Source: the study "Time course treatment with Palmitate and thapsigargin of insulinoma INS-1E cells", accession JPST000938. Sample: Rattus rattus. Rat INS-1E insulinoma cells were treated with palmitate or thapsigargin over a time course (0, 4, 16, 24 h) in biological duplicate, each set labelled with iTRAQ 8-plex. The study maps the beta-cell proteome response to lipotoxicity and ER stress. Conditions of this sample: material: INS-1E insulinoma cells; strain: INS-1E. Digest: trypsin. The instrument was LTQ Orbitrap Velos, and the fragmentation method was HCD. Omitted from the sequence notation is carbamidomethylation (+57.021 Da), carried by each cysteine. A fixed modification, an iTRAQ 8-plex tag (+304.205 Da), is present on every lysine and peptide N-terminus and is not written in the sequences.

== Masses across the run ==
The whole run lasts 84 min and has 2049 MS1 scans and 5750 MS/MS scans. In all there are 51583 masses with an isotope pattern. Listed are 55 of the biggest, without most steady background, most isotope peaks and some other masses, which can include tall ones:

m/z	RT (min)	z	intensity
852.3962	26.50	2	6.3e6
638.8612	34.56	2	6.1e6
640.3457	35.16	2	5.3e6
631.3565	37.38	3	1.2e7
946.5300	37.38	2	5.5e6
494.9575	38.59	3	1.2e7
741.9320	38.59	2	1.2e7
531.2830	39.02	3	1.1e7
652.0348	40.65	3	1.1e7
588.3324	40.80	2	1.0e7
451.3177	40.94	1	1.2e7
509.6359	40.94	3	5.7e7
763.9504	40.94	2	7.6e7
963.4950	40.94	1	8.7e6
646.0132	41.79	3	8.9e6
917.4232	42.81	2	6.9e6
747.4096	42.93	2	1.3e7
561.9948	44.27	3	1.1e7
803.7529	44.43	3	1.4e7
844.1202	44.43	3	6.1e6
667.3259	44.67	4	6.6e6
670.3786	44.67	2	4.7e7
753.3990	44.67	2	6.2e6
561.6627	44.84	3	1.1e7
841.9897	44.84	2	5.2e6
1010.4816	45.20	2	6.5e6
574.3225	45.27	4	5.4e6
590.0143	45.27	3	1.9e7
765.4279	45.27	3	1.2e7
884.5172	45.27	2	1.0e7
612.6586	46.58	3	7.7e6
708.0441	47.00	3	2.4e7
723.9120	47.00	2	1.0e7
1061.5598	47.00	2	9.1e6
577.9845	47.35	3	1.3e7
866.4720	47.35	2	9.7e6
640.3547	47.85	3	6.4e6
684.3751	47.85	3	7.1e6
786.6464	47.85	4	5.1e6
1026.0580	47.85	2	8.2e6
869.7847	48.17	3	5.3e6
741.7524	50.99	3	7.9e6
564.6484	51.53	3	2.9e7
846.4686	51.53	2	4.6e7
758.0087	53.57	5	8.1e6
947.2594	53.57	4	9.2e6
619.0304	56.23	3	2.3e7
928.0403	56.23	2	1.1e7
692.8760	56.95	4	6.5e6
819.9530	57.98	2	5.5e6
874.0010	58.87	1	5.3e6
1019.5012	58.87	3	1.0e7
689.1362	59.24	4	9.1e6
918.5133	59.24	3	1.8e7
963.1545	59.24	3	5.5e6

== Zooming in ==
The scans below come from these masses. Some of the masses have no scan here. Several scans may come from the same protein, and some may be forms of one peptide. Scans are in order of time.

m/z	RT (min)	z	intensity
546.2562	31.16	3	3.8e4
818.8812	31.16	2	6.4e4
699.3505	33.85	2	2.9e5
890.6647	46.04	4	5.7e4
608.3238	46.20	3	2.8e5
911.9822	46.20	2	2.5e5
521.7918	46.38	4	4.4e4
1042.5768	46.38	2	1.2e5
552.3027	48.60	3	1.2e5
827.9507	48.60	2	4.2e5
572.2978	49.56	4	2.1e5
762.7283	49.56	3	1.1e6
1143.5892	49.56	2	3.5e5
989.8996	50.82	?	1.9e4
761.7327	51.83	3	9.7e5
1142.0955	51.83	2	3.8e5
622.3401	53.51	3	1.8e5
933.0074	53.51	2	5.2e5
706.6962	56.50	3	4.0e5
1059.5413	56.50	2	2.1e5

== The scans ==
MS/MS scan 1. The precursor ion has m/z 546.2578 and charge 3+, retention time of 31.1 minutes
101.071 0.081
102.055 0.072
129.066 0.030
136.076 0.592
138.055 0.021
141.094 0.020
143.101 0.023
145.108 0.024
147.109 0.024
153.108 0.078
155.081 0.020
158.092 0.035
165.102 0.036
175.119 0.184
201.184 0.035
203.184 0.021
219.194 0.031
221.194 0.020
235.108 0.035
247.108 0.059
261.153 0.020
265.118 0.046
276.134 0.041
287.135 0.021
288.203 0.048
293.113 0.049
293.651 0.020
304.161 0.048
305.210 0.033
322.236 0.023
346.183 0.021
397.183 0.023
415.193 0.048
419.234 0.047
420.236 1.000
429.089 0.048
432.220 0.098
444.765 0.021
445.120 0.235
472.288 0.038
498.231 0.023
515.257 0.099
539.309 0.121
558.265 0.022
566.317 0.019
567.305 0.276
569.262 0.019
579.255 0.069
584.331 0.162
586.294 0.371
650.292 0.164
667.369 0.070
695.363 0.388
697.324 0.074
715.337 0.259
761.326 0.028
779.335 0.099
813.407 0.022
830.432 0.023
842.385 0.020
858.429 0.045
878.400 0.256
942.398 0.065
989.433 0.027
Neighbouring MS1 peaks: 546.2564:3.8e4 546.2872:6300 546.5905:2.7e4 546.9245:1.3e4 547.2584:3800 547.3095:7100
Peptide call: DFQYEAM[+15.9949]QER [0.99]
From: Tuftelin-interacting protein 11 (Tfip11, Q5U2Y6, Rattus norvegicus)
Explained peaks:
- 101.071: immonium Q
- 102.055: immonium E
- 136.076: immonium Y
- 158.092: y1-NH3
- 175.119: y1
- 265.118: int. YE-CO
- 276.134: int. FQ
- 287.135: y2-NH3
- 293.113: int. YE
- 304.161: y2
- 305.210: tag ion
- 415.193: y3-NH3
- 420.236: b1
- 432.220: y3
- 515.257: y4-CH4SO
- 539.309: a2
- 567.305: b2
- 579.255: y4
- 586.294: y5-CH4SO
- 650.292: y5
- 667.369: a3
- 695.363: b3
- 715.337: y6-CH4SO
- 761.326: y6-H2O
- 779.335: y6
- 830.432: a4
- 858.429: b4
- 878.400: y7-CH4SO
- 942.398: y7

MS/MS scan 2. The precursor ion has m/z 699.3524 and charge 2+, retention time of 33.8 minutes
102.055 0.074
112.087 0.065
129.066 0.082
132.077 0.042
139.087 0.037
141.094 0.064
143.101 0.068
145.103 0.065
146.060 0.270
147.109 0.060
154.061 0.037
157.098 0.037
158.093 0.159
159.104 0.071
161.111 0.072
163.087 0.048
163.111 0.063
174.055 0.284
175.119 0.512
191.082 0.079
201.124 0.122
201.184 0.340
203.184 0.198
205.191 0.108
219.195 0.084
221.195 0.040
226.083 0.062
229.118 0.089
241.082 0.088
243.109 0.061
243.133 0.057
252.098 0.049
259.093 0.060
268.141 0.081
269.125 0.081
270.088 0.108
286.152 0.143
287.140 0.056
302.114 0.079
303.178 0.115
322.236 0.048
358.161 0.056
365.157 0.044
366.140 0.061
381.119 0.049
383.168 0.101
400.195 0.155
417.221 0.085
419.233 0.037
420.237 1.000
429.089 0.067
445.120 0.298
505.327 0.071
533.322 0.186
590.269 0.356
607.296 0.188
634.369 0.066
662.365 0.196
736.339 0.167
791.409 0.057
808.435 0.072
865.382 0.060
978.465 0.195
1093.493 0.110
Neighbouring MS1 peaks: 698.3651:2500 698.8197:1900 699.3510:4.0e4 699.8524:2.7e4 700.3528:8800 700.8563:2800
Peptide call: no reliable match

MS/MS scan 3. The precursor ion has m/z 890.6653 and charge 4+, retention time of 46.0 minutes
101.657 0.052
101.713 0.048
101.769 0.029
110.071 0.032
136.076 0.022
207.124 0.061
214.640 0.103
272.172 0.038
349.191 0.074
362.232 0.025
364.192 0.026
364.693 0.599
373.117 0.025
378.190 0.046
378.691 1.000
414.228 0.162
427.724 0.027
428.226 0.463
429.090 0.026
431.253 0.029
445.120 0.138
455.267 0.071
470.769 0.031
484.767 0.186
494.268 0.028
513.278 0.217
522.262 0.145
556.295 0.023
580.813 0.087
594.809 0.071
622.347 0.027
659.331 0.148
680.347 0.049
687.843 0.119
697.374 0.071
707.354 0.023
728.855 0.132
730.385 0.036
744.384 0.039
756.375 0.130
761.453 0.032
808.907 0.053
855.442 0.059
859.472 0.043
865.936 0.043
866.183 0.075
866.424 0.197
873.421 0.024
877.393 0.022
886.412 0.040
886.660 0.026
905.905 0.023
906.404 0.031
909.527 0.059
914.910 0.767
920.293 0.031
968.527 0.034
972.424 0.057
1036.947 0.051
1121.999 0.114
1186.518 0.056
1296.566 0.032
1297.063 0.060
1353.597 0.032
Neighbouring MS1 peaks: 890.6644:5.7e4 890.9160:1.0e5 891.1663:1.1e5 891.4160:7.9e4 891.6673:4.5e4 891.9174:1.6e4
Peptide call: GCPHVLGYEGLEDPCDSEESDVLPGDRPR [0.99]
From: RUN domain containing 1 (Rundc1, F1LVT5, Rattus norvegicus)
Explained peaks:
- 110.071: immonium H
- 136.076: immonium Y
- 214.640: y3(2+)
- 272.172: y2
- 349.191: y6(2+)
- 362.232: b1
- 373.117: int. DPC
- 378.691: b4(2+)
- 428.226: b5(2+)
- 455.267: y8(2+)
- 484.767: b6(2+)
- 494.268: a2
- 513.278: b7(2+)
- 522.262: b2
- 556.295: y10(2+)
- 594.809: b8(2+)
- 659.331: b9(2+)
- 680.347: y6-NH3
- 687.843: b10(2+)
- 697.374: y6
- 728.855: y13(2+)
- 744.384: b11(2+)
- 756.375: b4
- 808.907: b12(2+)
- 855.442: b5
- 866.424: b13(2+)
- 886.412: precursor-NH3(4+)
- 886.660: precursor-NH3(4+)+i
- 906.404: y16-NH3(2+)
- 909.527: y8
- 968.527: b6
- 972.424: y17(2+)
- 1036.947: y18(2+)
- 1121.999: y20(2+)
- 1186.518: y21(2+)
- 1296.566: y23(2+)
- 1297.063: y23(2+)+i

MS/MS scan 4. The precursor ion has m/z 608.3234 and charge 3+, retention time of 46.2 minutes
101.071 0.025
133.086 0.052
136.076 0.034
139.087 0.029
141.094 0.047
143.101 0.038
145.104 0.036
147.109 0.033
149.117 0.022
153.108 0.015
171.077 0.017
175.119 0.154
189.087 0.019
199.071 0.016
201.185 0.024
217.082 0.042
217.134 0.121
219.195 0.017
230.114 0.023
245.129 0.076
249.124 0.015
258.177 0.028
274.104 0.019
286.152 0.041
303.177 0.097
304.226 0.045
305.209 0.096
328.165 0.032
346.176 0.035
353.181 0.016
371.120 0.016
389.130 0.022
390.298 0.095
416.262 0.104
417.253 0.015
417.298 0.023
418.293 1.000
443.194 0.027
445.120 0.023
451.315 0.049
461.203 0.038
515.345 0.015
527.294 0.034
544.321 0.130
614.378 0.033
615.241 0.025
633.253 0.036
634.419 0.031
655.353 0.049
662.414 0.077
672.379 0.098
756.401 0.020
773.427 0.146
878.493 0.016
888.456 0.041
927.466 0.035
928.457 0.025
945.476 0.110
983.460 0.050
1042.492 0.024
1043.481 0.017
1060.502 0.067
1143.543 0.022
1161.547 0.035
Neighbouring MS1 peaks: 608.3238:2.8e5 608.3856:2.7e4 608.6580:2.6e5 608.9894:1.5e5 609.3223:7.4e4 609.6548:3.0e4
Peptide call: LPFTDGDTQQLQR [0.99]
From: RAP1 GTPase activating protein 2 (Rap1gap2, A0A8I6AMZ1, Rattus norvegicus)
Explained peaks:
- 101.071: immonium Q
- 175.119: y1
- 189.087: int. TD-CO
- 199.071: int. TD-H2O
- 217.082: int. TD
- 217.134: int. PF-CO
- 230.114: int. TQ
- 245.129: int. PF
- 249.124: int. FT
- 274.104: int. TDG
- 286.152: y2-NH3
- 303.177: y2
- 305.209: tag ion
- 328.165: int. PFT-H2O
- 346.176: int. PFT
- 389.130: int. TDGD
- 390.298: a1
- 416.262: y3
- 418.293: b1
- 461.203: int. PFTD
- 515.345: b2
- 527.294: y4-NH3
- 544.321: y4
- 633.253: int. PFTDGD
- 634.419: a3
- 655.353: y5-NH3
- 662.414: b3
- 672.379: y5
- 756.401: y6-NH3
- 773.427: y6
- 878.493: b5
- 888.456: y7
- 927.466: y8-H2O
- 928.457: y8-NH3
- 945.476: y8
- 1042.492: y9-H2O
- 1043.481: y9-NH3
- 1060.502: y9
- 1143.543: y10-H2O
- 1161.547: y10

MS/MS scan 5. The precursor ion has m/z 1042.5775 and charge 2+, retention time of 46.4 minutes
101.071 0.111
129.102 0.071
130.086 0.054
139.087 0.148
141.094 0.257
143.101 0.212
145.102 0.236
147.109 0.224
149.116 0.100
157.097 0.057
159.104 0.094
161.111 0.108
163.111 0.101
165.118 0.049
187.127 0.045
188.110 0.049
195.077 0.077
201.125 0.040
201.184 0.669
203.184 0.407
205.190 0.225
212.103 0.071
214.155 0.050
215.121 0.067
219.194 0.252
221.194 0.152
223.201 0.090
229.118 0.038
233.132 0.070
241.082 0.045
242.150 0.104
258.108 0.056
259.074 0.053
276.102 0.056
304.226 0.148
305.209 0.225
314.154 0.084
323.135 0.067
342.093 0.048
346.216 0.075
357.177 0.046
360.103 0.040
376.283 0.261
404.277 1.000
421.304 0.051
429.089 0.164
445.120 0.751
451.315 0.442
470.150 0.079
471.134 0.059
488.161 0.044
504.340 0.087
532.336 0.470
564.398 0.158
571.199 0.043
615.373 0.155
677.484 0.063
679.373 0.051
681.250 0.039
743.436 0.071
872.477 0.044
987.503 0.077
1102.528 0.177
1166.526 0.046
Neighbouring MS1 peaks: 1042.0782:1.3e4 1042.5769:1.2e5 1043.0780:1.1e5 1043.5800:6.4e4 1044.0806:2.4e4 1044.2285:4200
Peptide call: VQM[+15.9949]QEDDIQLLK [0.99]
From: Echinoderm microtubule-associated protein-like 1 (Eml1, Q4V8C3, Rattus norvegicus)
Explained peaks:
- 101.071: immonium Q
- 305.209: tag ion
- 342.093: int. EDD-H2O
- 357.177: int. DIQ
- 360.103: int. EDD
- 376.283: a1
- 404.277: b1
- 451.315: y1
- 488.161: int. QEDD
- 504.340: a2
- 532.336: b2
- 564.398: y2
- 615.373: b3-CH4SO
- 677.484: y3
- 679.373: b3
- 743.436: b4-CH4SO
- 872.477: b5-CH4SO
- 987.503: b6-CH4SO
- 1102.528: b7-CH4SO
- 1166.526: b7

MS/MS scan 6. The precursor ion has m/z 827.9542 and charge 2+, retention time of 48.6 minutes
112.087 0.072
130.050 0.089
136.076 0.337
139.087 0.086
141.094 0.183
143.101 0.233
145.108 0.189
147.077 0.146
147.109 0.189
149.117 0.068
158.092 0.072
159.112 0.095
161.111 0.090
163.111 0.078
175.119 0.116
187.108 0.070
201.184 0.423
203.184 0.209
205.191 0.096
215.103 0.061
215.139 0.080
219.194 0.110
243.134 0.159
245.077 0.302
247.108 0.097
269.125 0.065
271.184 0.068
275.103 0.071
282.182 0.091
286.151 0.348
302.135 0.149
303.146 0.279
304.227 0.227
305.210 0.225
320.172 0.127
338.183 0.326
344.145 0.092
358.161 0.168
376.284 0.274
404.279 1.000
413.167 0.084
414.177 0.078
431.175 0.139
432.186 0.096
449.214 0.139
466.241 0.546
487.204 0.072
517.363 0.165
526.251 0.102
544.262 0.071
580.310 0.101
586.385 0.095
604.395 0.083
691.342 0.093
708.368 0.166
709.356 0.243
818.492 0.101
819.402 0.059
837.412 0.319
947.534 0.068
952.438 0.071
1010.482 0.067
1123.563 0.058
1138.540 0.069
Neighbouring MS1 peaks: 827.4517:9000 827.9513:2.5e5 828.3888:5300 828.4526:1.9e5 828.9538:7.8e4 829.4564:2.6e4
Peptide call: VISVDELEYRQ [0.99]
From: Eukaryotic translation initiation factor 4E nuclear import factor 1 (Eif4enif1, A0A8I6A9M0, Rattus norvegicus)
Explained peaks:
- 112.087: immonium R-NH3
- 130.050: y1-NH3
- 136.076: immonium Y
- 147.077: y1
- 159.112: int. SV-CO
- 187.108: int. SV
- 215.103: int. VD
- 215.139: int. EL-CO
- 243.134: int. EL
- 245.077: int. DE
- 286.151: y2-NH3
- 302.135: int. SVD
- 305.210: tag ion
- 320.172: int. YR
- 344.145: int. VDE
- 358.161: int. DEL
- 376.284: a1
- 404.279: b1
- 431.175: int. SVDE
- 449.214: y3-NH3
- 466.241: y3
- 487.204: int. DELE
- 517.363: b2
- 526.251: y8(2+)
- 586.385: b3-H2O
- 604.395: b3
- 691.342: y5-NH3
- 708.368: y5
- 818.492: b5
- 819.402: y6-H2O
- 837.412: y6
- 947.534: b6
- 952.438: y7
- 1138.540: y9

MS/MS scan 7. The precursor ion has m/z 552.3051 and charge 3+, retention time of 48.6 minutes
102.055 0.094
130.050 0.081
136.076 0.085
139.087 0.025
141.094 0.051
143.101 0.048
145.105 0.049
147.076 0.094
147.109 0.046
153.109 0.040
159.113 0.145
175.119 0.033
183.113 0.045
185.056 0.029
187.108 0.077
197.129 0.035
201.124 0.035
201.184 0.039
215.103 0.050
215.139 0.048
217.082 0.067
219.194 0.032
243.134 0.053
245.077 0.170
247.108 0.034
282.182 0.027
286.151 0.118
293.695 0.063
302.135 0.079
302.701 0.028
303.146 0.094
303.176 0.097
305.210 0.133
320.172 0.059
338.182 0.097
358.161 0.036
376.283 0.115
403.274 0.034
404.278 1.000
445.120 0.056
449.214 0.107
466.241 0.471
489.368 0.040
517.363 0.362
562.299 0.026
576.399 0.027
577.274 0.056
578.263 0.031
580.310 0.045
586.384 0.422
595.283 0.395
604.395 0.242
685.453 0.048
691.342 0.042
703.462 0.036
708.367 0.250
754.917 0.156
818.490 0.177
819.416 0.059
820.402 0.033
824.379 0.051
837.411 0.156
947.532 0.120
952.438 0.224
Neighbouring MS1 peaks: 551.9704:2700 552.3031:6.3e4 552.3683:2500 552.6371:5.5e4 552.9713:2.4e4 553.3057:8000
Same neutral mass as scan 6, at another charge and at about the same time. Recurring here: scan 6's b3, b5, b6, y1, y3, y5, y6 and y7.
Peptide call: VISVDELEYRQ [0.99]
From: Eukaryotic translation initiation factor 4E nuclear import factor 1 (Eif4enif1, A0A8I6A9M0, Rattus norvegicus)
Explained peaks:
- 102.055: immonium E
- 130.050: y1-NH3
- 136.076: immonium Y
- 147.076: y1
- 159.113: int. SV-CO
- 183.113: int. IS-H2O
- 187.108: int. SV
- 201.124: int. IS
- 215.103: int. VD
- 215.139: int. EL-CO
- 217.082: int. DE-CO
- 243.134: int. EL
- 245.077: int. DE
- 286.151: y2-NH3
- 302.135: int. SVD
- 303.176: y2
- 305.210: tag ion
- 320.172: int. YR
- 358.161: int. DEL
- 376.283: a1
- 404.278: b1
- 449.214: y3-NH3
- 466.241: y3
- 489.368: a2
- 517.363: b2
- 562.299: int. LEYR
- 576.399: a3
- 577.274: y4-H2O
- 578.263: y4-NH3
- 586.384: b3-H2O
- 595.283: y4
- 604.395: b3
- 685.453: b4-H2O
- 691.342: y5-NH3
- 703.462: b4
- 708.367: y5
- 754.917: b10(2+)
- 818.490: b5
- 837.411: y6
- 947.532: b6
- 952.438: y7

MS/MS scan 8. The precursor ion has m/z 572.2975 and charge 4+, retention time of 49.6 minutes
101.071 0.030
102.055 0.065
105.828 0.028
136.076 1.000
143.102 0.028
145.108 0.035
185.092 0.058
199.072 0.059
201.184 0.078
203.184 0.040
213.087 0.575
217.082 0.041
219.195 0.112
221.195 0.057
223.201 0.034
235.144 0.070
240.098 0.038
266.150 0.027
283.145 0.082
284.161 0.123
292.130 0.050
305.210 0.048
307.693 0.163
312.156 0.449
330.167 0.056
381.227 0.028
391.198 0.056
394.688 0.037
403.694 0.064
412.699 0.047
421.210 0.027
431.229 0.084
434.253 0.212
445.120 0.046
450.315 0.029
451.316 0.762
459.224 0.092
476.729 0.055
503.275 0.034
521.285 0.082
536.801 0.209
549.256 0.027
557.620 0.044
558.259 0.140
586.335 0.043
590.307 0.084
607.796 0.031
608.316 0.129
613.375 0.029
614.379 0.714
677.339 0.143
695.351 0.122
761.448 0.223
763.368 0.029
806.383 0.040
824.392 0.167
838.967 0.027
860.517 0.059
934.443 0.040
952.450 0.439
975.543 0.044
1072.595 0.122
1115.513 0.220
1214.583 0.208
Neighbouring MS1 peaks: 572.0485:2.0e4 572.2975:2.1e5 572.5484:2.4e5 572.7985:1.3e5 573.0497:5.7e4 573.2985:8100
Peptide call: ESSSEQYVPDVFYK [0.99]
From: Nuclear protein localization protein 4 homolog (Nploc4, Q9ES54, Rattus norvegicus)
Explained peaks:
- 101.071: immonium Q
- 102.055: immonium E
- 136.076: immonium Y
- 185.092: int. PD-CO
- 199.072: int. SE-H2O
- 213.087: int. PD
- 217.082: int. SE
- 292.130: int. QY
- 305.210: tag ion
- 307.693: y2(2+)
- 312.156: int. VPD
- 381.227: y3(2+)
- 391.198: int. QYV
- 434.253: b1
- 451.316: y1
- 459.224: int. PDVF
- 503.275: b2-H2O
- 521.285: b2
- 536.801: y6(2+)
- 586.335: y7(2+)
- 590.307: b3-H2O
- 608.316: b3
- 614.379: y2
- 677.339: b4-H2O
- 695.351: b4
- 761.448: y3
- 806.383: b5-H2O
- 824.392: b5
- 860.517: y4
- 934.443: b6-H2O
- 952.450: b6
- 975.543: y5
- 1072.595: y6
- 1115.513: b7
- 1214.583: b8

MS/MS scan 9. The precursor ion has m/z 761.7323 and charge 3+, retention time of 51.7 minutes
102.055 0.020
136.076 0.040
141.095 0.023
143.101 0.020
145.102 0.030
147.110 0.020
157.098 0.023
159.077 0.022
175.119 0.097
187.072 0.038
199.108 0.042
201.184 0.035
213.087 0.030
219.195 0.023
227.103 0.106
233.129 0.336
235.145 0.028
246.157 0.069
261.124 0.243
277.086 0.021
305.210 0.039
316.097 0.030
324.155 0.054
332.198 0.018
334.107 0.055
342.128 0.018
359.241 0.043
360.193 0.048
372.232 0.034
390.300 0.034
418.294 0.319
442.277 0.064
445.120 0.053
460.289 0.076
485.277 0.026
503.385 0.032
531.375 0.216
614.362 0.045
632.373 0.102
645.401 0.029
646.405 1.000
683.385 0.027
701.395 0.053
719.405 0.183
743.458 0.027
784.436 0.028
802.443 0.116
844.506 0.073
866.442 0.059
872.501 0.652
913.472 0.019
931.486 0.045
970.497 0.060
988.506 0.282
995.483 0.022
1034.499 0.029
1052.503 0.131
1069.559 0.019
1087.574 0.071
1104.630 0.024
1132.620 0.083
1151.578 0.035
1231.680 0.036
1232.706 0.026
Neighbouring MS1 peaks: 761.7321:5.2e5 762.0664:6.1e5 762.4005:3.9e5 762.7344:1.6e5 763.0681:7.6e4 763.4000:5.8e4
Peptide call: LLDPEPYVGEM[+15.9949]STATLAR [0.99]
From: Cullin-associated NEDD8-dissociated protein 2 (Cand2, Q9R0L4, Rattus norvegicus)
Explained peaks:
- 102.055: immonium E
- 136.076: immonium Y
- 157.098: int. VG
- 159.077: int. GE-CO
- 175.119: y1
- 187.072: int. GE
- 199.108: int. PE-CO
- 213.087: int. DP
- 227.103: int. PE
- 233.129: int. PY-CO
- 246.157: y2
- 261.124: int. PY
- 277.086: int. EM[+15.9949]
- 305.210: tag ion
- 316.097: int. GEM[+15.9949]-H2O
- 324.155: int. PEP
- 334.107: int. GEM[+15.9949]
- 342.128: int. DPE
- 359.241: y3
- 360.193: int. PYV
- 390.300: a1
- 418.294: b1
- 442.277: y4-H2O
- 460.289: y4
- 503.385: a2
- 531.375: b2
- 614.362: y6-H2O
- 632.373: y6
- 646.405: b3
- 701.395: y7-H2O
- 719.405: y7
- 743.458: b4
- 802.443: y8-CH4SO
- 844.506: a5
- 866.442: y8
- 872.501: b5
- 931.486: y9-CH4SO
- 988.506: y10-CH4SO
- 995.483: y9
- 1034.499: y10-H2O
- 1052.503: y10
- 1087.574: y11-CH4SO
- 1104.630: a7
- 1132.620: b7
- 1151.578: y11
- 1231.680: b8

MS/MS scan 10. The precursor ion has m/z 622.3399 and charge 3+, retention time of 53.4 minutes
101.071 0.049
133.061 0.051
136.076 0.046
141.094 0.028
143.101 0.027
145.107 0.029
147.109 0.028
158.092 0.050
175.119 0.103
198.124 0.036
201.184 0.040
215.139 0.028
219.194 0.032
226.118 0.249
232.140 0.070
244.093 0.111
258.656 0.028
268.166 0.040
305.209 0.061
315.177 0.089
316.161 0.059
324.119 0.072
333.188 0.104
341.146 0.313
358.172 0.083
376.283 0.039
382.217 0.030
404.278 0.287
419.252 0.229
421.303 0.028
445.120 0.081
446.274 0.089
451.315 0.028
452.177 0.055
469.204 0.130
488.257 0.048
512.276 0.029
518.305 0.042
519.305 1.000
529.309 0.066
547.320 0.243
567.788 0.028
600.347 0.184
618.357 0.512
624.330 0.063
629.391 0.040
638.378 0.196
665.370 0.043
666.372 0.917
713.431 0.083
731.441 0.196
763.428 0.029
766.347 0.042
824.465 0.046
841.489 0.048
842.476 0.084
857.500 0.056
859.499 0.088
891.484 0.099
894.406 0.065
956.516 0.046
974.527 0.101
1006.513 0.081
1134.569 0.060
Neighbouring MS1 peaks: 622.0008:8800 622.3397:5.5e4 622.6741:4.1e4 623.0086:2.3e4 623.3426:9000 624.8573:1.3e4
Peptide call: VDFPQDQLATLTGR [0.99]
From: Malate dehydrogenase, mitochondrial (Mdh2, P04636, Rattus norvegicus)
Explained peaks:
- 101.071: immonium Q
- 158.092: y1-NH3
- 175.119: y1
- 198.124: int. PQ-CO
- 215.139: int. TL
- 226.118: int. PQ
- 232.140: y2
- 244.093: int. QD
- 305.209: tag ion
- 315.177: y3-H2O
- 316.161: y3-NH3
- 333.188: y3
- 341.146: int. PQD
- 376.283: a1
- 404.278: b1
- 446.274: y4
- 469.204: int. PQDQ
- 519.305: b2
- 529.309: y5-H2O
- 547.320: y5
- 600.347: y6-H2O
- 618.357: y6
- 638.378: a3
- 666.372: b3
- 713.431: y7-H2O
- 731.441: y7
- 763.428: b4
- 841.489: y8-H2O
- 842.476: y8-NH3
- 859.499: y8
- 891.484: b5
- 956.516: y9-H2O
- 974.527: y9
- 1006.513: b6
- 1134.569: b7

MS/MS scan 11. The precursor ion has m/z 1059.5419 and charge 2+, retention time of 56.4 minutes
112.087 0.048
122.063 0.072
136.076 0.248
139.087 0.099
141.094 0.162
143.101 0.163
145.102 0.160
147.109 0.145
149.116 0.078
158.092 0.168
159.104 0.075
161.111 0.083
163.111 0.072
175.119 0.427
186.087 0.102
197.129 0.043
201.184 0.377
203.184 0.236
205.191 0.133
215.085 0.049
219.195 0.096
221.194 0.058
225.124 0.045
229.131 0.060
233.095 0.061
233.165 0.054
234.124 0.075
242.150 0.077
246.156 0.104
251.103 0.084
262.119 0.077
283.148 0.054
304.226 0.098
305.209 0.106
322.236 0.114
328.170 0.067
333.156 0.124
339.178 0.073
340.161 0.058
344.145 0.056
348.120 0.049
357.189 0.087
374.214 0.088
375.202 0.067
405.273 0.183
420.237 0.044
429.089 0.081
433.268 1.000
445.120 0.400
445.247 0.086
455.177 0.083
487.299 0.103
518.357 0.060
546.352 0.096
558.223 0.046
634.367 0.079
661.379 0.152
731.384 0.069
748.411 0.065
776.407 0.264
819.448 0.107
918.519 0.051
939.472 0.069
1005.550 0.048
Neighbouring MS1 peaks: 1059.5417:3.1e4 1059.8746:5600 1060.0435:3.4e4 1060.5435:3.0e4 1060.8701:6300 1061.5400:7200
Peptide call: QLDDYSSSVANFLQAR [0.99]
From: Arachidonate--CoA ligase (Slc27a4, A6JTS4, Rattus norvegicus)
Explained peaks:
- 112.087: immonium R-NH3
- 136.076: immonium Y
- 158.092: y1-NH3
- 175.119: y1
- 186.087: int. AN
- 229.131: y2-NH3
- 233.095: int. YS-H2O
- 234.124: int. NF-CO
- 242.150: int. LQ
- 246.156: y2
- 251.103: int. YS
- 262.119: int. NF
- 305.209: tag ion
- 333.156: int. ANF
- 344.145: int. LDD
- 357.189: y3-NH3
- 374.214: y3
- 375.202: int. NFL
- 405.273: a1
- 433.268: b1
- 487.299: y4
- 518.357: a2
- 546.352: b2
- 634.367: y5
- 661.379: b3
- 731.384: y6-NH3
- 748.411: y6
- 776.407: b4
- 819.448: y7
- 918.519: y8
- 939.472: b5
- 1005.550: y9

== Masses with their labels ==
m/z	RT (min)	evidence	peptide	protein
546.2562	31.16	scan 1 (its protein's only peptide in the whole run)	DFQYEAM[+15.9949]QER	Tfip11 (rests on one peptide)
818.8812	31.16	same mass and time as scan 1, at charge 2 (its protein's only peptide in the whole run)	DFQYEAM[+15.9949]QER	Tfip11 (rests on one peptide)
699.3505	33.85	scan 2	unlabelled	-
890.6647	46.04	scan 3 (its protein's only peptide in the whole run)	GCPHVLGYEGLEDPCDSEESDVLPGDRPR	Rundc1 (rests on one peptide)
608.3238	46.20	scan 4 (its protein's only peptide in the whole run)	LPFTDGDTQQLQR	Rap1gap2 (rests on one peptide)
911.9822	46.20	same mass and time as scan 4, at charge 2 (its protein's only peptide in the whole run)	LPFTDGDTQQLQR	Rap1gap2 (rests on one peptide)
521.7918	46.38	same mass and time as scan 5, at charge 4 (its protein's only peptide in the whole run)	VQM[+15.9949]QEDDIQLLK	Eml1 (rests on one peptide)
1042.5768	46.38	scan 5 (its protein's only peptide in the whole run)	VQM[+15.9949]QEDDIQLLK	Eml1 (rests on one peptide)
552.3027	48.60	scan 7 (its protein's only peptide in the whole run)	VISVDELEYRQ	Eif4enif1 (rests on one peptide)
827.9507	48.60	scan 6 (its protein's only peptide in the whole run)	VISVDELEYRQ	Eif4enif1 (rests on one peptide)
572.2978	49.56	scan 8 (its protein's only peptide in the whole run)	ESSSEQYVPDVFYK	Nploc4 (rests on one peptide)
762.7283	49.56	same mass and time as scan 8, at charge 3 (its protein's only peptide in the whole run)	ESSSEQYVPDVFYK	Nploc4 (rests on one peptide)
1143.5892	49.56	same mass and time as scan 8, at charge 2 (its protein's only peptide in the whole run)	ESSSEQYVPDVFYK	Nploc4 (rests on one peptide)
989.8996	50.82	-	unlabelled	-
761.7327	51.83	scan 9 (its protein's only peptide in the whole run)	LLDPEPYVGEM[+15.9949]STATLAR	Cand2 (rests on one peptide)
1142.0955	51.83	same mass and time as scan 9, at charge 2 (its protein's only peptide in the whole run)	LLDPEPYVGEM[+15.9949]STATLAR	Cand2 (rests on one peptide)
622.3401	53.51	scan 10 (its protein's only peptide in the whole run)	VDFPQDQLATLTGR	Mdh2 (rests on one peptide)
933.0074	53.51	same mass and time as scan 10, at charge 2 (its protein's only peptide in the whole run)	VDFPQDQLATLTGR	Mdh2 (rests on one peptide)
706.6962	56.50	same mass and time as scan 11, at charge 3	QLDDYSSSVANFLQAR	Slc27a4
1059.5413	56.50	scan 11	QLDDYSSSVANFLQAR	Slc27a4